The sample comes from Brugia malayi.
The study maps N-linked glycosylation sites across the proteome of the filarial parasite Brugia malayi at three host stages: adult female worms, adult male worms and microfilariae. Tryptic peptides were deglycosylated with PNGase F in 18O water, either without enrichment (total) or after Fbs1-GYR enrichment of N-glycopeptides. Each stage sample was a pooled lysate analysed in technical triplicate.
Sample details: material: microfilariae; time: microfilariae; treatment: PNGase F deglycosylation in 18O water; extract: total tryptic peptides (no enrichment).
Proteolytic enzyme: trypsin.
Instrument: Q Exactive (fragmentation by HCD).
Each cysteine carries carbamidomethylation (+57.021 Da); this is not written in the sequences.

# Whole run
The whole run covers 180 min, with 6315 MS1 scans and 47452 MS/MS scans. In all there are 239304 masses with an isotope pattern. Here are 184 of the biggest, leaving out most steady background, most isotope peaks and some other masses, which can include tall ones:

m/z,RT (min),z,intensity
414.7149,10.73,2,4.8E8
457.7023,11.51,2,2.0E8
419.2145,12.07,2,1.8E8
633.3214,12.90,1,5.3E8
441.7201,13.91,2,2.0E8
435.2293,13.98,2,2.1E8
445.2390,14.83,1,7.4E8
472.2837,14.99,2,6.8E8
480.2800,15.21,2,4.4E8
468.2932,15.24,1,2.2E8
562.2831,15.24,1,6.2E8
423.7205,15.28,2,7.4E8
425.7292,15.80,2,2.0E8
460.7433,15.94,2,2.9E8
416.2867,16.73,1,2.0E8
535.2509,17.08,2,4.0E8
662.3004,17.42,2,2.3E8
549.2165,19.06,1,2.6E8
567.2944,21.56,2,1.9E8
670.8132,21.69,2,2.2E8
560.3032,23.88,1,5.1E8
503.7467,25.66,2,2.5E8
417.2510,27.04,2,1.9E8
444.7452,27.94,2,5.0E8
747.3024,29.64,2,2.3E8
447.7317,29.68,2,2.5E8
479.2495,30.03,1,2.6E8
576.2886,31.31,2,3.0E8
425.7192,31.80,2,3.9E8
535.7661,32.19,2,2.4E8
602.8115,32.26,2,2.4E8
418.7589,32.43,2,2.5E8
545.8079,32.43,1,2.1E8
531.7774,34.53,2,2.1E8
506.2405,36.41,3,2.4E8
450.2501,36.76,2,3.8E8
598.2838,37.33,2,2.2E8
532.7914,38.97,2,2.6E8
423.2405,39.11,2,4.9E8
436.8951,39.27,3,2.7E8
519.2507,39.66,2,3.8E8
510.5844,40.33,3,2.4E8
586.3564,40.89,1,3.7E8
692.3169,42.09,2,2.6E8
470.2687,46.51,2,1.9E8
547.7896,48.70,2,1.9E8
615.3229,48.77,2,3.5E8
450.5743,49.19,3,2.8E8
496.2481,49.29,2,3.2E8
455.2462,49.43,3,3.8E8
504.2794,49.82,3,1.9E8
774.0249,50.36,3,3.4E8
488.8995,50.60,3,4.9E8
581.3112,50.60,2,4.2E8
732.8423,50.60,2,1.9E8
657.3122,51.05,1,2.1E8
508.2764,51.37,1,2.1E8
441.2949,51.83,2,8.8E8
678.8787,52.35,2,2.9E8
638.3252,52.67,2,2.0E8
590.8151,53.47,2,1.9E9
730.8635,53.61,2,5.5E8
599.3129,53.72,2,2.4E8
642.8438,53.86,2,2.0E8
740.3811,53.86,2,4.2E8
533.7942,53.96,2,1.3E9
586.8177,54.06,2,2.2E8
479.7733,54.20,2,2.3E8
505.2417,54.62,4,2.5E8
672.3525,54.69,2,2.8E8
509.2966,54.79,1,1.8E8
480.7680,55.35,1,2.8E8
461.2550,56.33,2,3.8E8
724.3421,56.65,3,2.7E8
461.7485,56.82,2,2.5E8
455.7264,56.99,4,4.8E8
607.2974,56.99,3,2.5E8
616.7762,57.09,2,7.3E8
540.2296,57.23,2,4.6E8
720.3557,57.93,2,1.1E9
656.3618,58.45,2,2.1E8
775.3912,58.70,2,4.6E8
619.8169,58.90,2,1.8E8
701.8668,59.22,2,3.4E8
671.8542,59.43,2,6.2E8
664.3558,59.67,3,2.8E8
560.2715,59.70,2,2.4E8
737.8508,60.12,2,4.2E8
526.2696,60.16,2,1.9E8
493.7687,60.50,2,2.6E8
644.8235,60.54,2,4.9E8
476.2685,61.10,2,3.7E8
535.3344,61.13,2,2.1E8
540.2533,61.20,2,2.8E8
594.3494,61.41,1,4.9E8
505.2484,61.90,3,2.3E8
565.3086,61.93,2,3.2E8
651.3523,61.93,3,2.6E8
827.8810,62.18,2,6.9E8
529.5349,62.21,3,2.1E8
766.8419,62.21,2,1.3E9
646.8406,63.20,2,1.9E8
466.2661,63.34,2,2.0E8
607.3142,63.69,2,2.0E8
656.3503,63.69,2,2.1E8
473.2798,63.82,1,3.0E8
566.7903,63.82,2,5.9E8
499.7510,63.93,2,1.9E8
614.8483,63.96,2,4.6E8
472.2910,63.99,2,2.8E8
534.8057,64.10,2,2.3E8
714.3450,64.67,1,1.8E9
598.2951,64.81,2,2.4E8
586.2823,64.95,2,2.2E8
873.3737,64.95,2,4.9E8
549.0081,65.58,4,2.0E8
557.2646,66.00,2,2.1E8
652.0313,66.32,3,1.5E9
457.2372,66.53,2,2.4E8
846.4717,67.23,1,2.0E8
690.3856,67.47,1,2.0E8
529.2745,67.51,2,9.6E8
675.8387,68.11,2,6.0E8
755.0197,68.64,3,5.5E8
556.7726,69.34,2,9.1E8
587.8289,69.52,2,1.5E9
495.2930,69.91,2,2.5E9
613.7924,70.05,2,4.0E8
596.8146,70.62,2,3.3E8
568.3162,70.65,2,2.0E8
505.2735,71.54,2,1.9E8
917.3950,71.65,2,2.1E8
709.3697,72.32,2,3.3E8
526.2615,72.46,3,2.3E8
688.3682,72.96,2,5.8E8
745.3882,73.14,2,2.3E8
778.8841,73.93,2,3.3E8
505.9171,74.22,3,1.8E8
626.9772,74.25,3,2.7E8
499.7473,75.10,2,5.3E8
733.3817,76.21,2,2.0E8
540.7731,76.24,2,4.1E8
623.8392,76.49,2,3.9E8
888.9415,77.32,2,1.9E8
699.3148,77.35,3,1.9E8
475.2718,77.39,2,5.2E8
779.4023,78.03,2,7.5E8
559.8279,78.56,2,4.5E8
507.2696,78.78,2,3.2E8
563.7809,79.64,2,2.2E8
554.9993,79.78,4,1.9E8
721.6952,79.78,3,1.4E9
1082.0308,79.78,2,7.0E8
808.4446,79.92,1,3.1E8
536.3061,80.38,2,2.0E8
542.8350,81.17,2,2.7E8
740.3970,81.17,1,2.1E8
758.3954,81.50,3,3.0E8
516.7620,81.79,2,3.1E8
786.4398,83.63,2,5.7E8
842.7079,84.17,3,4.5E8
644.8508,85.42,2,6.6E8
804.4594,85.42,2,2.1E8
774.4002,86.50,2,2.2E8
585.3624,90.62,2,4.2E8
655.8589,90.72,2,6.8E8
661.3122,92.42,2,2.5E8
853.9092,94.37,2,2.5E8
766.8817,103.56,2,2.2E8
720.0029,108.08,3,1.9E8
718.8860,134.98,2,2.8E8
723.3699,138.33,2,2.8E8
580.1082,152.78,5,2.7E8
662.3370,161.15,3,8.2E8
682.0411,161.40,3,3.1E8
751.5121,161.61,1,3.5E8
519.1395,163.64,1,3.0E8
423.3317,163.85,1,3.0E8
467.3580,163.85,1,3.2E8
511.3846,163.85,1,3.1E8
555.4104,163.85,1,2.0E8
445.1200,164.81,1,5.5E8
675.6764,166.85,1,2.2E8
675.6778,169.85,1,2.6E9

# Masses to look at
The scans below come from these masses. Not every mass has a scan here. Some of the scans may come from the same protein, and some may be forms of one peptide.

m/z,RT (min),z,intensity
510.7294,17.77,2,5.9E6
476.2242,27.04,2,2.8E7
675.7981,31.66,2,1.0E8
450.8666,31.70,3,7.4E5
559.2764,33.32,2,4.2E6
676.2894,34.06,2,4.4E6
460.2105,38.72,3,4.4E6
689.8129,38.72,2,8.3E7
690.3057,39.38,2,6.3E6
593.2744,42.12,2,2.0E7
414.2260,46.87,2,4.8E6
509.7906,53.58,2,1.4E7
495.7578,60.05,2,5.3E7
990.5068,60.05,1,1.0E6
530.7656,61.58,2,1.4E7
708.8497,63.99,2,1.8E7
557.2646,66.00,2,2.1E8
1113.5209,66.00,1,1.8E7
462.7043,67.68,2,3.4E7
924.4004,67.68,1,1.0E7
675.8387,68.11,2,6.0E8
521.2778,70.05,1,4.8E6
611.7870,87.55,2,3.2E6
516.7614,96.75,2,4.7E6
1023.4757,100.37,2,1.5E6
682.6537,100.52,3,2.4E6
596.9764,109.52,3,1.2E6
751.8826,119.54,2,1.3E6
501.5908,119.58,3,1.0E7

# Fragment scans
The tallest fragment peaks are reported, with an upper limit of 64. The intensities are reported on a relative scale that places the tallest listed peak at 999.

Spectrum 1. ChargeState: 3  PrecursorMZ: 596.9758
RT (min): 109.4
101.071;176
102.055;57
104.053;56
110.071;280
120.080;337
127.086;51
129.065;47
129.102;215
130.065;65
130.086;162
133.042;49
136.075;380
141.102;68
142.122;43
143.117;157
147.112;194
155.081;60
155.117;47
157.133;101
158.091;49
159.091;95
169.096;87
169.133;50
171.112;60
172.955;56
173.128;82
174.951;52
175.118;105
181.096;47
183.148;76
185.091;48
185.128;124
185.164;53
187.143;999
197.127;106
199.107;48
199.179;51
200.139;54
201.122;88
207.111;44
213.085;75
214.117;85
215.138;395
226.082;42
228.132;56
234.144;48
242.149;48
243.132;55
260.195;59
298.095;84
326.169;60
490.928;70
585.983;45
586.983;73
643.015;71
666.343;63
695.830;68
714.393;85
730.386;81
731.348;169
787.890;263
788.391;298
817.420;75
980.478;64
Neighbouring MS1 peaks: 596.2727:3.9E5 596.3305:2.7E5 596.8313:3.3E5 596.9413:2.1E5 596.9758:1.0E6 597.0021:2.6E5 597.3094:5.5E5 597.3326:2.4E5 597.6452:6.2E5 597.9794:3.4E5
Annotated peaks:
| m/z | ion |
|---|---|
| 147.112 | y1 +K |
| 260.195 | y2 +L |
| 730.386 | y7 |
| 817.420 | y8 +S |
| 980.478 | y9 +Y |
| 695.830 | y12^2 +ICH |
| 731.348 | y13^2 +A |
| 787.890 | y14^2 +I |
| 215.138 | b2 +TL |
| 129.102 | y1-H2O |
| 130.086 | y1-NH3 |
| 197.127 | b2-H2O |
| 187.143 | a2 |
| 101.071 | int(AG-CO) |
| 129.065 | int(AG) |
| 141.102 | int(PA-CO) |
| 157.133 | int(IA-CO) |
| 169.096 | int(PA) |
| 185.091 | int(SP) |
| 185.128 | int(IA) |
| 298.095 | int(CH) |
| 104.053 | imm M |
| 110.071 | imm H |
| 133.042 | imm C(cam) |
| 136.075 | imm Y |
| 788.391 | y14^2 M+1 |
Top hit: TLIAICHYSPAGNMLK (prob. 99%)
Protein: Bm4233, isoform a (bma-scl-11.3, A0A0J9Y762)

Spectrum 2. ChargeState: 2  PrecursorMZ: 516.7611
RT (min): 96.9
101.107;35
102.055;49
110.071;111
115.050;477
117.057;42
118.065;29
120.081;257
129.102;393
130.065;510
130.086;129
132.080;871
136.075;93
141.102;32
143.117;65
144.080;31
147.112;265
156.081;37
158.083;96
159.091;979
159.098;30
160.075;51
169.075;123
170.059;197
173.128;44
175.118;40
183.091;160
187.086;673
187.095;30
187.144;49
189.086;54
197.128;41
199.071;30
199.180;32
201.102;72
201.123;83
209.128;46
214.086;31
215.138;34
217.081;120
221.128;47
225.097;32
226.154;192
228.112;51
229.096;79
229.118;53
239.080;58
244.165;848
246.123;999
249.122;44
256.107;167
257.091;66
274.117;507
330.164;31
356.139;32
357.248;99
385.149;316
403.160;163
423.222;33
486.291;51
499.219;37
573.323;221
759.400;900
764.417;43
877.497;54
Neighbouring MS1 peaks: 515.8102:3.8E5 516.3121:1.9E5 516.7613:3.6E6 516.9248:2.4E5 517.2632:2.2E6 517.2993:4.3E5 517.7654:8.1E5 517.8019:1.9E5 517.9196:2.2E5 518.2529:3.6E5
Annotated peaks:
| m/z | ion |
|---|---|
| 147.112 | y1 +K |
| 244.165 | y2 +P |
| 357.248 | y3 +L |
| 486.291 | y4 +E |
| 573.323 | y5 +S |
| 759.400 | y6 +W |
| 274.117 | b2 +SW |
| 129.102 | y1-H2O |
| 130.086 | y1-NH3 |
| 226.154 | y2-H2O |
| 256.107 | b2-H2O |
| 246.123 | a2 |
| 189.086 | int(SE-CO) |
| 199.071 | int(SE-H2O) |
| 217.081 | int(SE) |
| 330.164 | int(SEL) |
| 385.149 | int(WSE-H2O) |
| 403.160 | int(WSE) |
| 101.107 | imm K |
| 102.055 | imm E |
| 159.091 | imm W |
Top hit: SWWSELPK (prob. 98%)
Protein: Bm4233, isoform a (bma-scl-11.3, A0A0J9Y762)

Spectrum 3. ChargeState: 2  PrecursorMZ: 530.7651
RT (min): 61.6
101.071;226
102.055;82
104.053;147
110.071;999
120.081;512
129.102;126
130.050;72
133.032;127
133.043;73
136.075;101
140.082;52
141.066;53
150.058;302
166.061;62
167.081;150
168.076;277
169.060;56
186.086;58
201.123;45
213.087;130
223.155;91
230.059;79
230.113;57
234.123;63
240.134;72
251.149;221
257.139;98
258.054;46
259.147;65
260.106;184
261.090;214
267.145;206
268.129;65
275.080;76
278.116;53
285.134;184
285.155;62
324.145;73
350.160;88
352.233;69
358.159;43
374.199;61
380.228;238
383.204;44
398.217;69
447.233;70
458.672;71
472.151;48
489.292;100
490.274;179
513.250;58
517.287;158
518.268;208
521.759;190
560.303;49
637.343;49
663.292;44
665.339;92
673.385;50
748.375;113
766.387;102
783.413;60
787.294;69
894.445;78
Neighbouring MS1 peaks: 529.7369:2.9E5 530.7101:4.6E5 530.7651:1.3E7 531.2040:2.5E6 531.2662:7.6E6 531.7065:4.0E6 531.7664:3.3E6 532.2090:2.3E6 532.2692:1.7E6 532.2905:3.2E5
Annotated peaks:
| m/z | ion |
|---|---|
| 150.058 | y1 +M |
| 278.116 | y2 +Q |
| 663.292 | y5 +HFT |
| 186.086 | b2 +QG |
| 285.155 | b3 +V |
| 783.413 | b7 |
| 260.106 | y2-H2O |
| 261.090 | y2-NH3 |
| 168.076 | b2-H2O |
| 169.060 | b2-NH3 |
| 267.145 | b3-H2O |
| 268.129 | b3-NH3 |
| 380.228 | b4-H2O |
| 517.287 | b5-H2O |
| 518.268 | b5-NH3 |
| 259.147 | b5-H2O^2 |
| 665.339 | b6-NH3 |
| 766.387 | b7-NH3 |
| 383.204 | b7-H2O^2 |
| 894.445 | b8-NH3 |
| 447.233 | b8-H2O^2 |
| 101.071 | a1 |
| 521.759 | precursor-H2O^2 |
| 223.155 | int(LH-CO) |
| 230.113 | int(TQ) |
| 251.149 | int(LH) |
| 257.139 | int(HF-CO) |
| 285.134 | int(HF) |
| 398.217 | int(LHF) |
| 104.053 | imm M |
| 110.071 | imm H |
| 120.081 | imm F |
Top hit: QGVLHFTQM (prob. 99%)
Protein: Bm4233, isoform a (bma-scl-11.3, A0A0J9Y762)

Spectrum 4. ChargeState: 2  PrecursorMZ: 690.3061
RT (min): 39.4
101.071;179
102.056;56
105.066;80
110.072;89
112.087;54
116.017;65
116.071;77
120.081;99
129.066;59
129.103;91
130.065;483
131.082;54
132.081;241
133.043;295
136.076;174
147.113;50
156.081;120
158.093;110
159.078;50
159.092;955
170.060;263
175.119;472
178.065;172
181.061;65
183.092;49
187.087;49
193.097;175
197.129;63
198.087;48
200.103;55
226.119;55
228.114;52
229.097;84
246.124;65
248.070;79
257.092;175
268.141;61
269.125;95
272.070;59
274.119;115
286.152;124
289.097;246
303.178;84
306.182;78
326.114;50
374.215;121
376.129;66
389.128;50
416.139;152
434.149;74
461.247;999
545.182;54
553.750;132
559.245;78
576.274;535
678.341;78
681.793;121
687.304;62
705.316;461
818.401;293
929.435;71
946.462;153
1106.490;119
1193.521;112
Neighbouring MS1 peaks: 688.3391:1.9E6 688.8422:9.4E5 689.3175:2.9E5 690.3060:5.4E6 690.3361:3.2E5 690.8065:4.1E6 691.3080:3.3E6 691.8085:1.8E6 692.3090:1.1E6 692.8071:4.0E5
Annotated peaks:
| m/z | ion |
|---|---|
| 175.119 | y1 +R |
| 303.178 | y2 +Q |
| 374.215 | y3 +A |
| 461.247 | y4 +S |
| 576.274 | y5 +N[Deamidated] |
| 705.316 | y6 +E |
| 818.401 | y7 +L |
| 946.462 | y8 +Q |
| 1106.490 | y9 +C |
| 553.750 | y9^2 |
| 1193.521 | y10 +S |
| 274.119 | b2 +WS |
| 434.149 | b3 +C |
| 158.093 | y1-NH3 |
| 286.152 | y2-NH3 |
| 559.245 | y5-NH3 |
| 687.304 | y6-H2O |
| 929.435 | y8-NH3 |
| 416.139 | b3-H2O |
| 545.182 | b4-NH3 |
| 246.124 | a2 |
| 681.793 | precursor-NH3^2 |
| 131.082 | int(SA-CO) |
| 159.078 | int(SA) |
| 200.103 | int(AQ) |
| 248.070 | int(SC) |
| 289.097 | int(CQ) |
| 376.129 | int(SCQ) |
| 101.071 | imm Q |
| 102.056 | imm E |
| 112.087 | imm R-NH3 |
| 133.043 | imm C(cam) |
| 159.092 | imm W |
Top hit: WSCQLEN[Deamidated]SAQR (prob. 99%)
Protein: Bm4233, isoform a (bma-scl-11.3, A0A0J9Y762)

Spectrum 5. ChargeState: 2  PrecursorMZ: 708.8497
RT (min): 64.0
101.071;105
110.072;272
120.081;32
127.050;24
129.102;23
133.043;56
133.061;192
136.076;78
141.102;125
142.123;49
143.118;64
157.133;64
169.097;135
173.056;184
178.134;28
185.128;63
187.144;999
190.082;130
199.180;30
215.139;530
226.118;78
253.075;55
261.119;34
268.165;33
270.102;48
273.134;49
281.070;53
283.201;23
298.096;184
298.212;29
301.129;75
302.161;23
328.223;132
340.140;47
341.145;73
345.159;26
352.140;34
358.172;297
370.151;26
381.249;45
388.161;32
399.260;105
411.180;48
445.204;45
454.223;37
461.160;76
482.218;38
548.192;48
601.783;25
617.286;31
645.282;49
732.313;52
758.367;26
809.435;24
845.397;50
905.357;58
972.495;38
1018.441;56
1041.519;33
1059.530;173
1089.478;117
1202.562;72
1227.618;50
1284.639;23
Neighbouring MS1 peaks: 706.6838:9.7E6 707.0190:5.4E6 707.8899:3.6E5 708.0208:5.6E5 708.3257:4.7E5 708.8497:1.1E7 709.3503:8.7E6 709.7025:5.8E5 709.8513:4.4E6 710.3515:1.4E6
Against scan 1, the neutral mass is about 372.22 Da lighter. The peaks in common include that scan's b2. Moved by the same mass, divided by the ion's charge: that scan's y7 to 358.172 (y4 here), y8 to 445.204 (y5 here), y14^2 to 601.783 (y11^2 here).
Annotated peaks:
| m/z | ion |
|---|---|
| 133.061 | y1 +N |
| 190.082 | y2 +G |
| 261.119 | y3 +A |
| 358.172 | y4 +P |
| 445.204 | y5 +S |
| 905.357 | y8 +CHY |
| 1018.441 | y9 +I |
| 1089.478 | y10 +A |
| 1202.562 | y11 +I |
| 601.783 | y11^2 |
| 215.139 | b2 +TL |
| 328.223 | b3 +I |
| 399.260 | b4 +A |
| 809.435 | b7 +ICH |
| 972.495 | b8 +Y |
| 1059.530 | b9 +S |
| 1227.618 | b11 +PA |
| 1284.639 | b12 +G |
| 173.056 | y2-NH3 |
| 341.145 | y4-NH3 |
| 381.249 | b4-H2O |
| 1041.519 | b9-H2O |
| 187.144 | a2 |
| 141.102 | int(PA-CO) |
| 157.133 | int(IA-CO) |
| 169.097 | int(PA) |
| 185.128 | int(IA) |
| 226.118 | int(PAG) |
| 270.102 | int(CH-CO) |
| 273.134 | int(HY-CO) |
| 298.096 | int(CH) |
| 298.212 | int(LIA) |
| 301.129 | int(HY) |
| 345.159 | int(AIC) |
| 370.151 | int(HYS-H2O) |
| 388.161 | int(HYS) |
| 411.180 | int(ICH) |
| 461.160 | int(CHY) |
| 482.218 | int(AICH) |
| 548.192 | int(CHYS) |
| 110.072 | imm H |
| 133.043 | imm C(cam) |
| 136.076 | imm Y |
Top hit: TLIAICHYSPAGN (prob. 99%)
Protein: Bm4233, isoform a (bma-scl-11.3, A0A0J9Y762)

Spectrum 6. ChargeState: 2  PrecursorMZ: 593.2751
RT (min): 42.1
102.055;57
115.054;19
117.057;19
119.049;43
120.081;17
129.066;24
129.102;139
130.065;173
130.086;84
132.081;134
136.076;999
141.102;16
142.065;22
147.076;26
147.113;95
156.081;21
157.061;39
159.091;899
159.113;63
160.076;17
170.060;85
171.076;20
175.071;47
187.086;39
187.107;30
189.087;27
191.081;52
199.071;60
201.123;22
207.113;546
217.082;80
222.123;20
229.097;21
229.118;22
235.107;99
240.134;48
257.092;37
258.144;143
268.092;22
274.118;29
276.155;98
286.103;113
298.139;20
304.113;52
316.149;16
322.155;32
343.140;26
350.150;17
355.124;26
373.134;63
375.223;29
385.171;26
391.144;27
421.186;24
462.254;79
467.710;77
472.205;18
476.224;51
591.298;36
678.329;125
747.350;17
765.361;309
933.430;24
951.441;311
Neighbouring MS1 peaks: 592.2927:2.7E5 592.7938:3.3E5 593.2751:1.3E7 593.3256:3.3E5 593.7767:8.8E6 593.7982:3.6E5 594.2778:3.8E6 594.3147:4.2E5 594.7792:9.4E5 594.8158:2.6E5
Annotated peaks:
| m/z | ion |
|---|---|
| 147.113 | y1 +K |
| 276.155 | y2 +E |
| 375.223 | y3 +V |
| 462.254 | y4 +S |
| 591.298 | y5 +E |
| 678.329 | y6 +S |
| 765.361 | y7 +S |
| 951.441 | y8 +W |
| 476.224 | y8^2 |
| 235.107 | b2 +AY |
| 421.186 | b3 +W |
| 129.102 | y1-H2O |
| 130.086 | y1-NH3 |
| 258.144 | y2-H2O |
| 747.350 | y7-H2O |
| 933.430 | y8-H2O |
| 467.710 | y8-NH3^2 |
| 207.113 | a2 |
| 147.076 | int(SS-CO) |
| 157.061 | int(SS-H2O) |
| 159.113 | int(SV-CO) |
| 175.071 | int(SS) |
| 187.107 | int(SV) |
| 189.087 | int(SE-CO) |
| 199.071 | int(SE-H2O) |
| 201.123 | int(VE-CO) |
| 217.082 | int(SE) |
| 229.118 | int(VE) |
| 274.118 | int(WS) |
| 286.103 | int(SSE-H2O) |
| 298.139 | int(ESV-H2O) |
| 304.113 | int(SSE) |
| 316.149 | int(ESV) |
| 322.155 | int(YW-CO) |
| 350.150 | int(YW) |
| 391.144 | int(SSES) |
| 102.055 | imm E |
| 136.076 | imm Y |
| 159.091 | imm W |
Top hit: AYWSSESVEK (prob. 99%)
Protein: Bm4233, isoform a (bma-scl-11.3, A0A0J9Y762)

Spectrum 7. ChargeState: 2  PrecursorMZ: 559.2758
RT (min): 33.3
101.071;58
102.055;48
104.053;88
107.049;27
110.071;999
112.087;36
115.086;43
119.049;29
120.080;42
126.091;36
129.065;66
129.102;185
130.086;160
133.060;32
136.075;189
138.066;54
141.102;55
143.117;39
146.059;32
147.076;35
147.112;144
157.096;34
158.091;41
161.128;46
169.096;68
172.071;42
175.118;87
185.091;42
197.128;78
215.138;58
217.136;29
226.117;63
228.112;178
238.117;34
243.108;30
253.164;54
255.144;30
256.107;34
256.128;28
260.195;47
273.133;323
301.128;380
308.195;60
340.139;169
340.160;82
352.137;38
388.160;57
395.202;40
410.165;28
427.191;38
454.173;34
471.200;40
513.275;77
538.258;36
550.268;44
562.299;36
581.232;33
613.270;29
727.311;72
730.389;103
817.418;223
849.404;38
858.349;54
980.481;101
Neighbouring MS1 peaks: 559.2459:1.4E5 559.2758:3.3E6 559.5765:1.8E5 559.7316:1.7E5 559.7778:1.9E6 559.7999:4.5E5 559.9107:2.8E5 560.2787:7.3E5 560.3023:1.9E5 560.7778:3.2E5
Against scan 1, the neutral mass is about 671.37 Da lighter. The peaks in common include that scan's y1, y2, y7, y8 and y9.
Annotated peaks:
| m/z | ion |
|---|---|
| 147.112 | y1 +K |
| 260.195 | y2 +L |
| 562.299 | y5 +GNM |
| 730.389 | y7 +PA |
| 817.418 | y8 +S |
| 980.481 | y9 +Y |
| 301.128 | b2 +HY |
| 388.160 | b3 +S |
| 613.270 | b6 +PAG |
| 727.311 | b7 +N |
| 858.349 | b8 +M |
| 129.102 | y1-H2O |
| 130.086 | y1-NH3 |
| 273.133 | a2 |
| 550.268 | precursor-H2O^2 |
| 101.071 | int(AG-CO) |
| 129.065 | int(AG) |
| 141.102 | int(PA-CO) |
| 157.096 | int(SP-CO) |
| 169.096 | int(PA) |
| 172.071 | int(GN) |
| 185.091 | int(SP) |
| 226.117 | int(PAG) |
| 238.117 | int(SPA-H2O) |
| 243.108 | int(AGN) |
| 256.128 | int(SPA) |
| 340.160 | int(PAGN) |
| 471.200 | int(PAGNM) |
| 104.053 | imm M |
| 110.071 | imm H |
| 136.075 | imm Y |
Top hit: HYSPAGNMLK (prob. 99%)
Protein: Bm4233, isoform a (bma-scl-11.3, A0A0J9Y762)

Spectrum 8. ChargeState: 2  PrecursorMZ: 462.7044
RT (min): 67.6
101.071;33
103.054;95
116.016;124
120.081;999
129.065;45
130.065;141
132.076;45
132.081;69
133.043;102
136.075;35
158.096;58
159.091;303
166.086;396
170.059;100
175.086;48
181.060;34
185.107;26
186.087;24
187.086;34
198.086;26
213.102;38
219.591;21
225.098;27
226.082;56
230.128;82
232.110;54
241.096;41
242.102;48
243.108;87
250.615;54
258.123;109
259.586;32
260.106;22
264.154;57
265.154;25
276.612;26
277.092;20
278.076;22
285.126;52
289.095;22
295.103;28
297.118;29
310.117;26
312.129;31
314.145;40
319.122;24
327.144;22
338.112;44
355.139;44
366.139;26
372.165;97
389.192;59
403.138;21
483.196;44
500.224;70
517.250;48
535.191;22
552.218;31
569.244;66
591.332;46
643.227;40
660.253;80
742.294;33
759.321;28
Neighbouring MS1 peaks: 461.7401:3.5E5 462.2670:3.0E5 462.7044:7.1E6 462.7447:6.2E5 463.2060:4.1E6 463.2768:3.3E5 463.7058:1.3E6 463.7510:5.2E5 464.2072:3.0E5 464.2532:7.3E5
Annotated peaks:
| m/z | ion |
|---|---|
| 166.086 | y1 +F |
| 265.154 | y2 +V |
| 258.123 | b2 +WA |
| 372.165 | b3 +N |
| 500.224 | b4 +Q |
| 660.253 | b5 +C |
| 759.321 | b6 +V |
| 355.139 | b3-NH3 |
| 483.196 | b4-NH3 |
| 643.227 | b5-NH3 |
| 742.294 | b6-NH3 |
| 230.128 | a2 |
| 186.087 | int(AN) |
| 232.110 | int(CV-CO) |
| 243.108 | int(NQ) |
| 260.106 | int(CV) |
| 289.095 | int(QC) |
| 314.145 | int(ANQ) |
| 403.138 | int(NQC) |
| 101.071 | imm Q |
| 120.081 | imm F |
| 133.043 | imm C(cam) |
| 159.091 | imm W |
Top hit: WANQCVF (prob. 98%)
Protein: Bm4233, isoform a (bma-scl-11.3, A0A0J9Y762)

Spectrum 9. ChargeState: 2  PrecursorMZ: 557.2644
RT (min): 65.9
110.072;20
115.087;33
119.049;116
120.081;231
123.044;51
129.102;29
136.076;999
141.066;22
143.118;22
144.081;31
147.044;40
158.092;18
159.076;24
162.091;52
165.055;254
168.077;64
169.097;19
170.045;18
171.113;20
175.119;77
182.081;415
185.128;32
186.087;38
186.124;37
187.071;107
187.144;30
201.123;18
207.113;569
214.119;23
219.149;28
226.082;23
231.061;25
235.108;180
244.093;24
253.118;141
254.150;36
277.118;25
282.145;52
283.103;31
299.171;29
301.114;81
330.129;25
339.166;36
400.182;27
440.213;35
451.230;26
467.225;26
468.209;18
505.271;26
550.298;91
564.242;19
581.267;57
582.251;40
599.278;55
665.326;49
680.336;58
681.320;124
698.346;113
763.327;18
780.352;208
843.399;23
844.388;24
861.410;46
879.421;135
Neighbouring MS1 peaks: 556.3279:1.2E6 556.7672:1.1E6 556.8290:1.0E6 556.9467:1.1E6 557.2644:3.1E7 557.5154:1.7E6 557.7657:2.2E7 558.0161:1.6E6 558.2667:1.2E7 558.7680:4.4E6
Annotated peaks:
| m/z | ion |
|---|---|
| 182.081 | y1 +Y |
| 253.118 | y2 +A |
| 186.087 | b2 +QG |
| 299.171 | b3 +I |
| 599.278 | b6 +GEN |
| 698.346 | b7 +V |
| 861.410 | b8 +Y |
| 235.108 | y2-H2O |
| 168.077 | b2-H2O |
| 282.145 | b3-NH3 |
| 339.166 | b4-NH3 |
| 467.225 | b5-H2O |
| 468.209 | b5-NH3 |
| 581.267 | b6-H2O |
| 582.251 | b6-NH3 |
| 680.336 | b7-H2O |
| 681.320 | b7-NH3 |
| 843.399 | b8-H2O |
| 844.388 | b8-NH3 |
| 158.092 | a2 |
| 143.118 | int(GI-CO) |
| 159.076 | int(GE-CO) |
| 171.113 | int(GI) |
| 186.124 | int(NV-CO) |
| 187.071 | int(GE) |
| 214.119 | int(NV) |
| 226.082 | int(EN-H2O) |
| 244.093 | int(EN) |
| 283.103 | int(GEN-H2O) |
| 301.114 | int(GEN) |
| 400.182 | int(GENV) |
| 136.076 | imm Y |
Top hit: QGIGENVYAY (prob. 99%)
Protein: Bm4233, isoform a (bma-scl-11.3, A0A0J9Y762)

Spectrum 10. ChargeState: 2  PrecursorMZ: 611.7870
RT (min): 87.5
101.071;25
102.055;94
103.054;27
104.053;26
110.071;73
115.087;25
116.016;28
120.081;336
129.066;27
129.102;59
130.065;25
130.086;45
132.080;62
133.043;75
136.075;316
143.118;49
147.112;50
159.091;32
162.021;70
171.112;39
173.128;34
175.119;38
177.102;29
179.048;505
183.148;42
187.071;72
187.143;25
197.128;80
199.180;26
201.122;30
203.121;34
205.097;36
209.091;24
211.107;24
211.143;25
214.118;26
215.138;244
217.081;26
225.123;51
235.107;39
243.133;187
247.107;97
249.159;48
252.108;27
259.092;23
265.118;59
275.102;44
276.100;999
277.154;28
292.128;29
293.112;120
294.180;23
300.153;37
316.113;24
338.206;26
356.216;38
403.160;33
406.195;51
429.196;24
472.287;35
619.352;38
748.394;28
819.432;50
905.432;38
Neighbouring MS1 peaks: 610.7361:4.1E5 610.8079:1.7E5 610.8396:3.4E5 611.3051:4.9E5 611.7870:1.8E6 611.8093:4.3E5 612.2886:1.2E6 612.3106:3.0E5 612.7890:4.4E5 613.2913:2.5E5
Annotated peaks: -
Top hit: no reliable match

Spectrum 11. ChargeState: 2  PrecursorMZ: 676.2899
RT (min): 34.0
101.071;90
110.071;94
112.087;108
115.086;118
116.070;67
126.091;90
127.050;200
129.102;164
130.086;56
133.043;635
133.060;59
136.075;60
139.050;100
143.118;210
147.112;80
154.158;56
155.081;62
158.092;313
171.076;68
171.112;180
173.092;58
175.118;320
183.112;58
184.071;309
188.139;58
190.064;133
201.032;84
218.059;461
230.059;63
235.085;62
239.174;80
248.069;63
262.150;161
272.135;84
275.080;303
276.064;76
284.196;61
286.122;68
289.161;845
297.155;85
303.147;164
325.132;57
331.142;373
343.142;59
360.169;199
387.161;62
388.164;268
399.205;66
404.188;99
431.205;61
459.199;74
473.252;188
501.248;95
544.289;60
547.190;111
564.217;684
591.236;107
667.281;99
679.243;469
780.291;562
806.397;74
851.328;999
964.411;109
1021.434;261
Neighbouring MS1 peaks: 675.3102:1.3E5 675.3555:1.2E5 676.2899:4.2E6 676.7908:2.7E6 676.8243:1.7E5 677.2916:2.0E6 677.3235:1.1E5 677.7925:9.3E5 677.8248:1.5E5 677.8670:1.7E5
Annotated peaks:
| m/z | ion |
|---|---|
| 175.118 | y1 +R |
| 289.161 | y3 +GG |
| 404.188 | y4 +D |
| 564.217 | y5 +C |
| 679.243 | y6 +N[Deamidated] |
| 780.291 | y7 +T |
| 851.328 | y8 +A |
| 964.411 | y9 +I |
| 1021.434 | y10 +G |
| 591.236 | y11^2 +C |
| 171.112 | b2 +IG |
| 331.142 | b3 +C |
| 388.164 | b4 +G |
| 501.248 | b5 +I |
| 158.092 | y1-NH3 |
| 272.135 | y3-NH3 |
| 387.161 | y4-NH3 |
| 547.190 | y5-NH3 |
| 143.118 | a2 |
| 303.147 | a3 |
| 360.169 | a4 |
| 473.252 | a5 |
| 667.281 | precursor-H2O^2 |
| 155.081 | int(AT-H2O) |
| 173.092 | int(AT) |
| 190.064 | int(GC-CO) |
| 218.059 | int(GC) |
| 248.069 | int(N[Deamidated]C-CO) |
| 275.080 | int(GCG) |
| 276.064 | int(N[Deamidated]C) |
| 112.087 | imm R-NH3 |
| 133.043 | imm C(cam) |
Top hit: IGCGIATN[Deamidated]CDGGR (prob. 99%)
Protein: Bm4233, isoform a (bma-scl-11.3, A0A0J9Y762)

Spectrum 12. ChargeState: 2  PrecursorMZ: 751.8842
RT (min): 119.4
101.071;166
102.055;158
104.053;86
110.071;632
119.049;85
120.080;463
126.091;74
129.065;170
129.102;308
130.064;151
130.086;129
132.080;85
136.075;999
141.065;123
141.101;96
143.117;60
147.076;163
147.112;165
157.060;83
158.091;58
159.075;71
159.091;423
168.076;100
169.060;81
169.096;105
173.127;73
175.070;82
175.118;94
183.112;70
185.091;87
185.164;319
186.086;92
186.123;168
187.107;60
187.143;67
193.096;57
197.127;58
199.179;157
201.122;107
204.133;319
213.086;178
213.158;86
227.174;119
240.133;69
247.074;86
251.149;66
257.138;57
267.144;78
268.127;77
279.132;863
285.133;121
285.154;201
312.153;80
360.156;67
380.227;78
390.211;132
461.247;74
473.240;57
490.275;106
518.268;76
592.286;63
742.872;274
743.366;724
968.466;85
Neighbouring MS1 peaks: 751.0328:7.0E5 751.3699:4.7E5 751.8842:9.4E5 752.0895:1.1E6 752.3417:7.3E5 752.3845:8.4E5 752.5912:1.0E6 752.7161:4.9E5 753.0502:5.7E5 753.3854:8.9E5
Relative to scan 3, the neutral mass is about 442.24 Da heavier. The peaks in common include that scan's b2 and b3. Moved by the same mass: that scan's y1 to 592.286 (y5 here).
Annotated peaks:
| m/z | ion |
|---|---|
| 147.112 | y1 +K |
| 204.133 | y2 +G |
| 390.211 | y3 +W |
| 461.247 | y4 +A |
| 592.286 | y5 +M |
| 968.466 | y8 +FTQ |
| 186.086 | b2 +QG |
| 285.154 | b3 +V |
| 129.102 | y1-H2O |
| 130.086 | y1-NH3 |
| 186.123 | y2-H2O |
| 187.107 | y2-NH3 |
| 168.076 | b2-H2O |
| 169.060 | b2-NH3 |
| 267.144 | b3-H2O |
| 268.127 | b3-NH3 |
| 380.227 | b4-H2O |
| 518.268 | b5-NH3 |
| 101.071 | a1 |
| 158.091 | a2 |
| 742.872 | precursor-H2O^2 |
| 743.366 | precursor-NH3^2 |
| 185.164 | int(VL-CO) |
| 213.158 | int(VL) |
| 251.149 | int(LH) |
| 257.138 | int(HF-CO) |
| 285.133 | int(HF) |
| 104.053 | imm M |
| 110.071 | imm H |
| 120.080 | imm F |
| 159.091 | imm W |
Top hit: QGVLHFTQMAWGK (prob. 99%)
Protein: Bm4233, isoform a (bma-scl-11.3, A0A0J9Y762)

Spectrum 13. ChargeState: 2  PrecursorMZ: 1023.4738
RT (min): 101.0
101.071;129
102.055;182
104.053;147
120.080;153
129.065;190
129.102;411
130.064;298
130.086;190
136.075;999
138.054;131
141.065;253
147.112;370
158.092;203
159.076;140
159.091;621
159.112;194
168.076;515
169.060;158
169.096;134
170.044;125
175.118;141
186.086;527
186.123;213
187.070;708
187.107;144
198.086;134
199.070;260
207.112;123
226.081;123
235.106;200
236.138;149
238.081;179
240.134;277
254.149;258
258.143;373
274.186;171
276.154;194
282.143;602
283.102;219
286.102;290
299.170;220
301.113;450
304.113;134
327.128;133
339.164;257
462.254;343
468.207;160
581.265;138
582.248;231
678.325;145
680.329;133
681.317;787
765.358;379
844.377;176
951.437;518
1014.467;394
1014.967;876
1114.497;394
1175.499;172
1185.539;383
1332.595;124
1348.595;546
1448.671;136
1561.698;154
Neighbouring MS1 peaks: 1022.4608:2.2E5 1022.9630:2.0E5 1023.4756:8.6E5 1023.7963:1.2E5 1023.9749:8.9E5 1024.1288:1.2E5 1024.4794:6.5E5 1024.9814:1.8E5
Against scan 6, the neutral mass is about 860.40 Da heavier. The peaks in common include that scan's y1, y2, y4, y6, y7 and y8.
Annotated peaks:
| m/z | ion |
|---|---|
| 147.112 | y1 +K |
| 276.154 | y2 +E |
| 462.254 | y4 +SV |
| 678.325 | y6 +SE |
| 765.358 | y7 +S |
| 951.437 | y8 +W |
| 1114.497 | y9 +Y |
| 1185.539 | y10 +A |
| 1348.595 | y11 +Y |
| 1561.698 | y13 +NV |
| 186.086 | b2 +QG |
| 299.170 | b3 +I |
| 129.102 | y1-H2O |
| 130.086 | y1-NH3 |
| 258.143 | y2-H2O |
| 168.076 | b2-H2O |
| 169.060 | b2-NH3 |
| 282.143 | b3-NH3 |
| 339.164 | b4-NH3 |
| 468.207 | b5-NH3 |
| 581.265 | b6-H2O |
| 582.248 | b6-NH3 |
| 680.329 | b7-H2O |
| 681.317 | b7-NH3 |
| 844.377 | b8-NH3 |
| 101.071 | a1 |
| 158.092 | a2 |
| 1014.467 | precursor-H2O^2 |
| 1014.967 | precursor-NH3^2 |
| 159.076 | int(GE-CO) |
| 159.112 | int(SV-CO) |
| 169.096 | int(SV-H2O) |
| 187.070 | int(GE) |
| 187.107 | int(SV) |
| 207.112 | int(YA-CO) |
| 235.106 | int(YA) |
| 283.102 | int(GEN-H2O) |
| 286.102 | int(SSE-H2O) |
| 301.113 | int(GEN) |
| 304.113 | int(SSE) |
| 102.055 | imm E |
| 136.075 | imm Y |
| 159.091 | imm W |
Top hit: QGIGENVYAYWSSESVEK (prob. 99%)
Protein: Bm4233, isoform a (bma-scl-11.3, A0A0J9Y762)

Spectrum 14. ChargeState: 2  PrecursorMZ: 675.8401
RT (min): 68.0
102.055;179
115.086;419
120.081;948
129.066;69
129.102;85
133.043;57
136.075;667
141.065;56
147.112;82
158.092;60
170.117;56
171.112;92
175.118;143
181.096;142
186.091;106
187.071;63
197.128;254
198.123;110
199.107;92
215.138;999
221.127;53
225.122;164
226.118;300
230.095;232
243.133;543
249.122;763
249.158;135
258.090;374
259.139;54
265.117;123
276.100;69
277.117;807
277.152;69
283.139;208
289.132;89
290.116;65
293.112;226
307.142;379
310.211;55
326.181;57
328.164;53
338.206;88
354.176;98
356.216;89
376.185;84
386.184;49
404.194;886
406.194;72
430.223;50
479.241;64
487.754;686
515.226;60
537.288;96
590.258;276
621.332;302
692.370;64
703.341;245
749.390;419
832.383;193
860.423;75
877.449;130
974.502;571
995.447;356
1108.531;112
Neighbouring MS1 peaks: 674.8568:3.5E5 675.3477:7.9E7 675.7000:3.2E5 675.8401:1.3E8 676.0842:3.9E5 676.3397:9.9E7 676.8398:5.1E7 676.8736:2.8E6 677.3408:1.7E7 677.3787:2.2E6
Annotated peaks:
| m/z | ion |
|---|---|
| 147.112 | y1 +K |
| 307.142 | y2 +C |
| 404.194 | y3 +P |
| 590.258 | y5 +GE |
| 703.341 | y6 +L |
| 832.383 | y7 +E |
| 995.447 | y8 +Y |
| 1108.531 | y9 +I |
| 243.133 | b2 +EL |
| 356.216 | b3 +I |
| 129.102 | y1-H2O |
| 289.132 | y2-H2O |
| 290.116 | y2-NH3 |
| 386.184 | y3-H2O |
| 515.226 | y4-H2O |
| 225.122 | b2-H2O |
| 338.206 | b3-H2O |
| 102.055 | a1 |
| 215.138 | a2 |
| 406.194 | int(IYE) |
| 133.043 | imm C(cam) |
| 136.075 | imm Y |
Top hit: ELIYELGEPCK (prob. 90%)
Protein: Bm4233, isoform a (bma-scl-11.3, A0A0J9Y762)

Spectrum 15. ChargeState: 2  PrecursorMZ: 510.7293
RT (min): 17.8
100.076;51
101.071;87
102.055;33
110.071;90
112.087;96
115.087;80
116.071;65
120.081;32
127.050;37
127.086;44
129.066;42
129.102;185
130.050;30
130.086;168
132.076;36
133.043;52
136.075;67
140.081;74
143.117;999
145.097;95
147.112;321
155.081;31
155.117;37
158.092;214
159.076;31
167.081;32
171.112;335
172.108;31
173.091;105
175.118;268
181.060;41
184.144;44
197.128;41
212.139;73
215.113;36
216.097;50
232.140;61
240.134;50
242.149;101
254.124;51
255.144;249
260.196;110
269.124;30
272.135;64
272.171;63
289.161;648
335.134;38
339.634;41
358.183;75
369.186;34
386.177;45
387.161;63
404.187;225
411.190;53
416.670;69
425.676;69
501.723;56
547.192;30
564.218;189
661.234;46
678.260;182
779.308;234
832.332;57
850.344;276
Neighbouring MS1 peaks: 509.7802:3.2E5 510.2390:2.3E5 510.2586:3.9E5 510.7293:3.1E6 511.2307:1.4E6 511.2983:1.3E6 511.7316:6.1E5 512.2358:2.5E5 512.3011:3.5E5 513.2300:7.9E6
Against scan 11, this peptide measures about 331.12 Da lighter. The peaks in common include scan 11's y1, y3, y4 and y5. Moved by the same mass, divided by the ion's charge: that scan's y11^2 to 425.676 (y8^2 here).
Annotated peaks:
| m/z | ion |
|---|---|
| 175.118 | y1 +R |
| 232.140 | y2 +G |
| 289.161 | y3 +G |
| 404.187 | y4 +D |
| 564.218 | y5 +C |
| 678.260 | y6 +N |
| 339.634 | y6^2 |
| 779.308 | y7 +T |
| 850.344 | y8 +A |
| 425.676 | y8^2 |
| 171.112 | b2 +GI |
| 242.149 | b3 +A |
| 158.092 | y1-NH3 |
| 215.113 | y2-NH3 |
| 272.135 | y3-NH3 |
| 386.177 | y4-H2O |
| 387.161 | y4-NH3 |
| 547.192 | y5-NH3 |
| 661.234 | y6-NH3 |
| 832.332 | y8-H2O |
| 416.670 | y8-H2O^2 |
| 143.117 | a2 |
| 501.723 | precursor-H2O^2 |
| 145.097 | int(AT-CO) |
| 155.081 | int(AT-H2O) |
| 173.091 | int(AT) |
| 216.097 | int(TN) |
| 112.087 | imm R-NH3 |
| 133.043 | imm C(cam) |
Top hit: GIATNCDGGR (prob. 99%)
Protein: Bm4233, isoform a (bma-scl-11.3, A0A0J9Y762)

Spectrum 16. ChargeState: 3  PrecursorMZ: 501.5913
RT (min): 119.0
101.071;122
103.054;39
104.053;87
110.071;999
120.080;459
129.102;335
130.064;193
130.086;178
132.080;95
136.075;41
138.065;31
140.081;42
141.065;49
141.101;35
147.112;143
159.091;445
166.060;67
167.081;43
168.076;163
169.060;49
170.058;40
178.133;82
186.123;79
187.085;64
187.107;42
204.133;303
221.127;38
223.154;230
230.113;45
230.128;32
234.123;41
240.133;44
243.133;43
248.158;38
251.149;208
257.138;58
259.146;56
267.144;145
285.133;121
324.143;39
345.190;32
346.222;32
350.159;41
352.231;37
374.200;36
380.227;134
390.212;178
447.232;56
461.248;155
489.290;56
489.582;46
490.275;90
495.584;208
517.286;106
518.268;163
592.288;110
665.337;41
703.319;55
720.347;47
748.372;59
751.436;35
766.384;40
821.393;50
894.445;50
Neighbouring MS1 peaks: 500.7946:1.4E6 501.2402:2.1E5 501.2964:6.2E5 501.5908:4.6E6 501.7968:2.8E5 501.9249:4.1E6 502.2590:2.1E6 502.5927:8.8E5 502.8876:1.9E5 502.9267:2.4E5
Same neutral mass as scan 12, in a different charge state and at about the same time. Recurring here: that scan's y1, y2, y3, y4 and y5.
Annotated peaks:
| m/z | ion |
|---|---|
| 147.112 | y1 +K |
| 204.133 | y2 +G |
| 390.212 | y3 +W |
| 461.248 | y4 +A |
| 592.288 | y5 +M |
| 720.347 | y6 +Q |
| 821.393 | y7 +T |
| 129.102 | y1-H2O |
| 130.086 | y1-NH3 |
| 186.123 | y2-H2O |
| 187.107 | y2-NH3 |
| 703.319 | y6-NH3 |
| 168.076 | b2-H2O |
| 169.060 | b2-NH3 |
| 267.144 | b3-H2O |
| 380.227 | b4-H2O |
| 517.286 | b5-H2O |
| 518.268 | b5-NH3 |
| 259.146 | b5-H2O^2 |
| 665.337 | b6-NH3 |
| 766.384 | b7-NH3 |
| 894.445 | b8-NH3 |
| 447.232 | b8-H2O^2 |
| 101.071 | a1 |
| 495.584 | precursor-H2O^3 |
| 223.154 | int(LH-CO) |
| 230.113 | int(TQ) |
| 251.149 | int(LH) |
| 257.138 | int(HF-CO) |
| 285.133 | int(HF) |
| 104.053 | imm M |
| 110.071 | imm H |
| 120.080 | imm F |
| 159.091 | imm W |
Top hit: QGVLHFTQMAWGK (prob. 99%)
Protein: Bm4233, isoform a (bma-scl-11.3, A0A0J9Y762)

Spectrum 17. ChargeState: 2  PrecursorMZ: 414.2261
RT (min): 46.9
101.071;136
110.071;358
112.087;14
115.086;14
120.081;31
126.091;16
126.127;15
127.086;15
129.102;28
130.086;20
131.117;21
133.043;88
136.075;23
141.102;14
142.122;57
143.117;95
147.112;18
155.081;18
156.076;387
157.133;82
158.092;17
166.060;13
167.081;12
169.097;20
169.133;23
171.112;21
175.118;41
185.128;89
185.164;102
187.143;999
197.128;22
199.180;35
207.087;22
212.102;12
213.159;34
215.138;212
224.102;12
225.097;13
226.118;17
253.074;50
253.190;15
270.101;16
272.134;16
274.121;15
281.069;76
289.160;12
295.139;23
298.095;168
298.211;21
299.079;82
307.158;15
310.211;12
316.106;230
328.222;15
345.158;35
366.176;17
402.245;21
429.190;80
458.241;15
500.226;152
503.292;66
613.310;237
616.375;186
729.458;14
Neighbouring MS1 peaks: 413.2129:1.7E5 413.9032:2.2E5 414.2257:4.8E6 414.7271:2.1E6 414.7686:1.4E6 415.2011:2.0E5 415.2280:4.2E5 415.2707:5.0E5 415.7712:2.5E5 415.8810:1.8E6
Against scan 5, this peptide measures about 589.25 Da lighter. Recurring here: scan 5's b2 and b3. Moved by the same mass, divided by the ion's charge: that scan's y8 to 316.106 (y2 here), y9 to 429.190 (y3 here), y10 to 500.226 (y4 here), y11 to 613.310 (y5 here), y11^2 to 307.158 (y5^2 here).
Annotated peaks:
| m/z | ion |
|---|---|
| 156.076 | y1 +H |
| 316.106 | y2 +C |
| 429.190 | y3 +I |
| 500.226 | y4 +A |
| 613.310 | y5 +I |
| 307.158 | y5^2 |
| 215.138 | b2 +TL |
| 328.222 | b3 +I |
| 298.095 | y2-H2O |
| 197.128 | b2-H2O |
| 310.211 | b3-H2O |
| 187.143 | a2 |
| 157.133 | int(IA-CO) |
| 185.128 | int(IA) |
| 274.121 | int(IC) |
| 298.211 | int(LIA) |
| 345.158 | int(AIC) |
| 458.241 | int(IAIC) |
| 110.071 | imm H |
| 133.043 | imm C(cam) |
Top hit: TLIAICH (prob. 98%)
Protein: Bm4233, isoform a (bma-scl-11.3, A0A0J9Y762)

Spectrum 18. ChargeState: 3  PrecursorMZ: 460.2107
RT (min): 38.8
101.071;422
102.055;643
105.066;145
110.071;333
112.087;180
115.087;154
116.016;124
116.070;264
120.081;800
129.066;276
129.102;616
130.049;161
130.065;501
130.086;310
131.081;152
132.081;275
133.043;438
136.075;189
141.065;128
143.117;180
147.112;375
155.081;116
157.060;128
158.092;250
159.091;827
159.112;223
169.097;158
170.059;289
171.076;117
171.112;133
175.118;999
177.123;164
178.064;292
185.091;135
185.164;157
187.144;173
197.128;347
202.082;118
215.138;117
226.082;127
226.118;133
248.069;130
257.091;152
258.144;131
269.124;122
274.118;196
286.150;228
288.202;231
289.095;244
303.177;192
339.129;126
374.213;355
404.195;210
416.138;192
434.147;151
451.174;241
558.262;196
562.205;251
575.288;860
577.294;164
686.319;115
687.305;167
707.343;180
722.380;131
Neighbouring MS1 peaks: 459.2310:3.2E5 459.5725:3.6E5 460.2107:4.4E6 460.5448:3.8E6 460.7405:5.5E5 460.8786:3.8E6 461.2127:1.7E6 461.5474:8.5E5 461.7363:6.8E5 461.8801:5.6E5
Relative to scan 4, this peptide measures about 0.99 Da lighter. The peaks in common include scan 4's b2, b3, y1, y2 and y3. Shifted by that mass: scan 4's y5 to 575.288.
Annotated peaks:
| m/z | ion |
|---|---|
| 175.118 | y1 +R |
| 303.177 | y2 +Q |
| 374.213 | y3 +A |
| 575.288 | y5 +NS |
| 274.118 | b2 +WS |
| 434.147 | b3 +C |
| 562.205 | b4 +Q |
| 158.092 | y1-NH3 |
| 286.150 | y2-NH3 |
| 558.262 | y5-NH3 |
| 686.319 | y6-H2O |
| 687.305 | y6-NH3 |
| 416.138 | b3-H2O |
| 101.071 | imm Q |
| 102.055 | imm E |
| 112.087 | imm R-NH3 |
| 133.043 | imm C(cam) |
| 159.091 | imm W |
Top hit: WSCQLENSAQR (prob. 99%)
Protein: Bm4233, isoform a (bma-scl-11.3, A0A0J9Y762)

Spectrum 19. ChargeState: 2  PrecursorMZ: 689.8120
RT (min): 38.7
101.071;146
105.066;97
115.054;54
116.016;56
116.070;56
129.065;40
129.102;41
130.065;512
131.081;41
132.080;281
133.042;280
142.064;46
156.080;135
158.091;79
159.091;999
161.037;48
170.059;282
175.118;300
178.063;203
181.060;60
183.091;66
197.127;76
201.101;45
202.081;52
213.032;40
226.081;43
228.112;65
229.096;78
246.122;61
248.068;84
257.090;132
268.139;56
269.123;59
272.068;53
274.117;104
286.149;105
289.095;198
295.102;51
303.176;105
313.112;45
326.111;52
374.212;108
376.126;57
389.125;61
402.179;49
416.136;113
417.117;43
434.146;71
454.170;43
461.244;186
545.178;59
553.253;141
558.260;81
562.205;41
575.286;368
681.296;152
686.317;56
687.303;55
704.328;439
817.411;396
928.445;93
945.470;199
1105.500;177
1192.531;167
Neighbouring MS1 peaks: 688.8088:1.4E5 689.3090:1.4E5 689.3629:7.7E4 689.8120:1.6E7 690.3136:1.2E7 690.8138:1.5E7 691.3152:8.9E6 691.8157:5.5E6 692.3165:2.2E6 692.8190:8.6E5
Same neutral mass as scan 18, at another charge and at about the same time. Recurring here: that scan's b2, b3, b4, y1, y2, y3 and y5.
Annotated peaks:
| m/z | ion |
|---|---|
| 175.118 | y1 +R |
| 303.176 | y2 +Q |
| 374.212 | y3 +A |
| 461.244 | y4 +S |
| 575.286 | y5 +N |
| 704.328 | y6 +E |
| 817.411 | y7 +L |
| 945.470 | y8 +Q |
| 1105.500 | y9 +C |
| 553.253 | y9^2 |
| 1192.531 | y10 +S |
| 274.117 | b2 +WS |
| 434.146 | b3 +C |
| 562.205 | b4 +Q |
| 158.091 | y1-NH3 |
| 286.149 | y2-NH3 |
| 558.260 | y5-NH3 |
| 686.317 | y6-H2O |
| 687.303 | y6-NH3 |
| 928.445 | y8-NH3 |
| 416.136 | b3-H2O |
| 545.178 | b4-NH3 |
| 246.122 | a2 |
| 681.296 | precursor-NH3^2 |
| 202.081 | int(NS) |
| 248.068 | int(SC) |
| 289.095 | int(CQ) |
| 376.126 | int(SCQ) |
| 402.179 | int(CQL) |
| 101.071 | imm Q |
| 133.042 | imm C(cam) |
| 159.091 | imm W |
Top hit: WSCQLENSAQR (prob. 99%)
Protein: Bm4233, isoform a (bma-scl-11.3, A0A0J9Y762)

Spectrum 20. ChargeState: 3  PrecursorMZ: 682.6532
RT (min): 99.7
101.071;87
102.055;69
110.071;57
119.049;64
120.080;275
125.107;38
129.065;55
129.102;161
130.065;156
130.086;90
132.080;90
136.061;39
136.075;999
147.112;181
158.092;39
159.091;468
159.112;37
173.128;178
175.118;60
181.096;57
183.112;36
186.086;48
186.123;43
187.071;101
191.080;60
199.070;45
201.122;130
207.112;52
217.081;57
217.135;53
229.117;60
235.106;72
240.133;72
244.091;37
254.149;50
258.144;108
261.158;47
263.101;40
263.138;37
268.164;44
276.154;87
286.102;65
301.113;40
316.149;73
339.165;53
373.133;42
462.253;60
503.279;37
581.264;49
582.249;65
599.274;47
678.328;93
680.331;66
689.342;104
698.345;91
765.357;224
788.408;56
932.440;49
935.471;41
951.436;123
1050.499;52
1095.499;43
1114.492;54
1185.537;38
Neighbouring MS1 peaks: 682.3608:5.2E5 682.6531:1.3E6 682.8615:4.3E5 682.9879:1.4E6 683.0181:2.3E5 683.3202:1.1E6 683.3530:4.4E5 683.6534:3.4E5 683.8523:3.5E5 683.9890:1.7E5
Same neutral mass as scan 13, in a different charge state. Shared peaks include scan 13's y1, y2, y4, y6, y7, y8, y9 and y10.
Annotated peaks:
| m/z | ion |
|---|---|
| 147.112 | y1 +K |
| 276.154 | y2 +E |
| 462.253 | y4 +SV |
| 678.328 | y6 +SE |
| 765.357 | y7 +S |
| 951.436 | y8 +W |
| 1114.492 | y9 +Y |
| 1185.537 | y10 +A |
| 186.086 | b2 +QG |
| 599.274 | b6 |
| 698.345 | b7 +V |
| 932.440 | b9 +YA |
| 1095.499 | b10 +Y |
| 129.102 | y1-H2O |
| 130.086 | y1-NH3 |
| 258.144 | y2-H2O |
| 339.165 | b4-NH3 |
| 581.264 | b6-H2O |
| 582.249 | b6-NH3 |
| 680.331 | b7-H2O |
| 101.071 | a1 |
| 158.092 | a2 |
| 187.071 | int(GE) |
| 199.070 | int(SE-H2O) |
| 201.122 | int(VE-CO) |
| 207.112 | int(YA-CO) |
| 217.081 | int(SE) |
| 229.117 | int(VE) |
| 235.106 | int(YA) |
| 244.091 | int(EN) |
| 263.138 | int(VY) |
| 301.113 | int(GEN) |
| 316.149 | int(ESV) |
| 102.055 | imm E |
| 136.075 | imm Y |
| 159.091 | imm W |
Top hit: QGIGENVYAYWSSESVEK (prob. 99%)
Protein: Bm4233, isoform a (bma-scl-11.3, A0A0J9Y762)

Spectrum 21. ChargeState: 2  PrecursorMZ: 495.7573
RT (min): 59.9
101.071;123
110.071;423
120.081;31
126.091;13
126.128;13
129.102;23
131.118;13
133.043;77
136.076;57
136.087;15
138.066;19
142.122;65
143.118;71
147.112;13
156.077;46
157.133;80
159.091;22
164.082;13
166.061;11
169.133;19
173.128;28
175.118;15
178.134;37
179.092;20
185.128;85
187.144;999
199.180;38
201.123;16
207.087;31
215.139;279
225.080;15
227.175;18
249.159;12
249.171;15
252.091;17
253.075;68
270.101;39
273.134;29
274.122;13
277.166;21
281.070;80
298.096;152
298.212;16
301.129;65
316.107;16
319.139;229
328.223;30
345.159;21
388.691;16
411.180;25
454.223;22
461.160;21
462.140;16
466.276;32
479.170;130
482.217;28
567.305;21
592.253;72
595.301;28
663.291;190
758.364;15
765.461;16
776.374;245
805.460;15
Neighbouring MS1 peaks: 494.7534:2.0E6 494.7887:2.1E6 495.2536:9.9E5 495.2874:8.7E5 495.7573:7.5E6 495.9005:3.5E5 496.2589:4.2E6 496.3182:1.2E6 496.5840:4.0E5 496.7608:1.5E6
Against scan 17, the neutral mass is about 163.06 Da heavier. The peaks in common include that scan's b2 and b3. Shifted by that mass: scan 17's y1 to 319.139 (y2 here), y2 to 479.170 (y3 here), y3 to 592.253 (y4 here), y4 to 663.291 (y5 here), y5 to 776.374 (y6 here).
Annotated peaks:
| m/z | ion |
|---|---|
| 319.139 | y2 +HY |
| 479.170 | y3 +C |
| 592.253 | y4 +I |
| 663.291 | y5 +A |
| 776.374 | y6 +I |
| 388.691 | y6^2 |
| 215.139 | b2 +TL |
| 328.223 | b3 +I |
| 301.129 | y2-H2O |
| 461.160 | y3-H2O |
| 187.144 | a2 |
| 157.133 | int(IA-CO) |
| 185.128 | int(IA) |
| 199.180 | int(LI-CO) |
| 227.175 | int(LI) |
| 270.101 | int(CH-CO) |
| 274.122 | int(IC) |
| 298.096 | int(CH) |
| 298.212 | int(LIA) |
| 345.159 | int(AIC) |
| 411.180 | int(ICH) |
| 482.217 | int(AICH) |
| 110.071 | imm H |
| 133.043 | imm C(cam) |
| 136.076 | imm Y |
Top hit: TLIAICHY (prob. 98%)
Protein: Bm4233, isoform a (bma-scl-11.3, A0A0J9Y762)

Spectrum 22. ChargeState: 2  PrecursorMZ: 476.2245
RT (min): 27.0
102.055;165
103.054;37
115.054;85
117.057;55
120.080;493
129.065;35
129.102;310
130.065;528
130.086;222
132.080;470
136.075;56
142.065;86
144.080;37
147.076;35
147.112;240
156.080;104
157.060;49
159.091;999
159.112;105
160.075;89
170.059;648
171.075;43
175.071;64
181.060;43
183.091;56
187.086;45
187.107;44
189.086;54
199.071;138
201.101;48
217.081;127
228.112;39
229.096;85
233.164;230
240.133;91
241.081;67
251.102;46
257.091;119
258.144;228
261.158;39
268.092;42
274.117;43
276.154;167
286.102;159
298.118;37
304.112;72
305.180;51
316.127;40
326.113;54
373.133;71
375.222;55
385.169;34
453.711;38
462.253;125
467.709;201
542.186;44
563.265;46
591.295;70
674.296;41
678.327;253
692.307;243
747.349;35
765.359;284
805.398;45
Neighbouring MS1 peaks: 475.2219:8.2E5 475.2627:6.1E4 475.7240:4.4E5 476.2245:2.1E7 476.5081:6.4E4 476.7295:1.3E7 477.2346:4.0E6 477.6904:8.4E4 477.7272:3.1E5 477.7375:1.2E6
Compared with scan 6, the neutral mass is about 234.10 Da lighter. Shared peaks include scan 6's y1, y2, y3, y4, y5, y6 and y7.
Annotated peaks:
| m/z | ion |
|---|---|
| 147.112 | y1 +K |
| 276.154 | y2 +E |
| 375.222 | y3 +V |
| 462.253 | y4 +S |
| 591.295 | y5 +E |
| 678.327 | y6 +S |
| 765.359 | y7 +S |
| 274.117 | b2 +WS |
| 129.102 | y1-H2O |
| 130.086 | y1-NH3 |
| 258.144 | y2-H2O |
| 747.349 | y7-H2O |
| 467.709 | precursor-NH3^2 |
| 286.102 | int(SSE-H2O) |
| 304.112 | int(SSE) |
| 102.055 | imm E |
| 159.091 | imm W |
Top hit: WSSESVEK (prob. 99%)
Protein: Bm4233, isoform a (bma-scl-11.3, A0A0J9Y762)

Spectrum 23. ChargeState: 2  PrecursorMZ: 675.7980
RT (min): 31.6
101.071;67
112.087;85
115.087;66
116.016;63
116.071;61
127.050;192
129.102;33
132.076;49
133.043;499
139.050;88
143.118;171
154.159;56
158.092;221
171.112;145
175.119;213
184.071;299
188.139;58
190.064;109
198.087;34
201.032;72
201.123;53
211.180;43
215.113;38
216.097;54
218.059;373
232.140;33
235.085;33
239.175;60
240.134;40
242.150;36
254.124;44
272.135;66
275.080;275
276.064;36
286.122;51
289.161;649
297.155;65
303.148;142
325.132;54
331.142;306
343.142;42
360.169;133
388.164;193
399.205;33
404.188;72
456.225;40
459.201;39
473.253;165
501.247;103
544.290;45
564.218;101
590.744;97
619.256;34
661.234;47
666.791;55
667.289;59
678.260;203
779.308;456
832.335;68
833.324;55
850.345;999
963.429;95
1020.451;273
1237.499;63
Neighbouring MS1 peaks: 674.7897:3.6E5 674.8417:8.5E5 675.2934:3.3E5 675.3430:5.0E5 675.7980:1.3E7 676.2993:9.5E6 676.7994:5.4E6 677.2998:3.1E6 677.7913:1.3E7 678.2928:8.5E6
Relative to scan 11, the neutral mass is about 0.98 Da lighter. Shared peaks include scan 11's b2, b3, b4, b5, y1, y3, y4 and y5. Shifted by that mass: that scan's y6 to 678.260, y7 to 779.308, y8 to 850.345, y9 to 963.429, y10 to 1020.451.
Annotated peaks:
| m/z | ion |
|---|---|
| 175.119 | y1 +R |
| 232.140 | y2 +G |
| 289.161 | y3 +G |
| 404.188 | y4 +D |
| 564.218 | y5 +C |
| 678.260 | y6 +N |
| 779.308 | y7 +T |
| 850.345 | y8 +A |
| 963.429 | y9 +I |
| 1020.451 | y10 +G |
| 590.744 | y11^2 +C |
| 1237.499 | y12 +G |
| 619.256 | y12^2 |
| 171.112 | b2 +IG |
| 331.142 | b3 +C |
| 388.164 | b4 +G |
| 501.247 | b5 +I |
| 158.092 | y1-NH3 |
| 215.113 | y2-NH3 |
| 272.135 | y3-NH3 |
| 661.234 | y6-NH3 |
| 832.335 | y8-H2O |
| 833.324 | y8-NH3 |
| 143.118 | a2 |
| 303.148 | a3 |
| 360.169 | a4 |
| 473.253 | a5 |
| 666.791 | precursor-H2O^2 |
| 667.289 | precursor-NH3^2 |
| 190.064 | int(GC-CO) |
| 198.087 | int(TN-H2O) |
| 216.097 | int(TN) |
| 218.059 | int(GC) |
| 242.150 | int(GIA) |
| 275.080 | int(NC) |
| 276.064 | int(CD) |
| 112.087 | imm R-NH3 |
| 133.043 | imm C(cam) |
Top hit: IGCGIATNCDGGR (prob. 99%)
Protein: Bm4233, isoform a (bma-scl-11.3, A0A0J9Y762)

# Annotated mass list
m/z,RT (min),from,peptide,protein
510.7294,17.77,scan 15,GIATNCDGGR,bma-scl-11.3
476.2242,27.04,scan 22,WSSESVEK,bma-scl-11.3
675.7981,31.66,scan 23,IGCGIATNCDGGR,bma-scl-11.3
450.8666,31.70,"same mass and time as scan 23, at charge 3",IGCGIATNCDGGR,bma-scl-11.3
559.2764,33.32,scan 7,HYSPAGNMLK,bma-scl-11.3
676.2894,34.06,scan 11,IGCGIATN[Deamidated]CDGGR,bma-scl-11.3
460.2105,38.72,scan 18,WSCQLENSAQR,bma-scl-11.3
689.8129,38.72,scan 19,WSCQLENSAQR,bma-scl-11.3
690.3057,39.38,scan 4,WSCQLEN[Deamidated]SAQR,bma-scl-11.3
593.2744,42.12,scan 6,AYWSSESVEK,bma-scl-11.3
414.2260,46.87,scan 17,TLIAICH,bma-scl-11.3
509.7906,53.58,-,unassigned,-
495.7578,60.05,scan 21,TLIAICHY,bma-scl-11.3
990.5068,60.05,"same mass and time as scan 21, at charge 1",TLIAICHY,bma-scl-11.3
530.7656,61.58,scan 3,QGVLHFTQM,bma-scl-11.3
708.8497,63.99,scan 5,TLIAICHYSPAGN,bma-scl-11.3
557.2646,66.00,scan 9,QGIGENVYAY,bma-scl-11.3
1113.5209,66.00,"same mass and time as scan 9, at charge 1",QGIGENVYAY,bma-scl-11.3
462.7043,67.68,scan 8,WANQCVF,bma-scl-11.3
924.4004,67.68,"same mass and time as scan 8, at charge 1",WANQCVF,bma-scl-11.3
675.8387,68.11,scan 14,ELIYELGEPCK,bma-scl-11.3
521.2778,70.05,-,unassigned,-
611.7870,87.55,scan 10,unassigned,-
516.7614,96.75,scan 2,SWWSELPK,bma-scl-11.3
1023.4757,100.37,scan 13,QGIGENVYAYWSSESVEK,bma-scl-11.3
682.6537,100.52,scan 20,QGIGENVYAYWSSESVEK,bma-scl-11.3
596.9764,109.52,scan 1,TLIAICHYSPAGNMLK,bma-scl-11.3
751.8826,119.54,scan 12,QGVLHFTQMAWGK,bma-scl-11.3
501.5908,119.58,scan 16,QGVLHFTQMAWGK,bma-scl-11.3

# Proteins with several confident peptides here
- Scans 1, 2, 3, 4, 5, 6, 7, 8, 9, 11, 12, 13, 14, 15, 16, 17, 18, 19, 20, 21, 22 and 23: 17 peptides of Bm4233, isoform a (bma-scl-11.3, A0A0J9Y762). These scans cover residues 68-85, 94-111, 123-130, 147-159 and 163-202 of its 221 residues.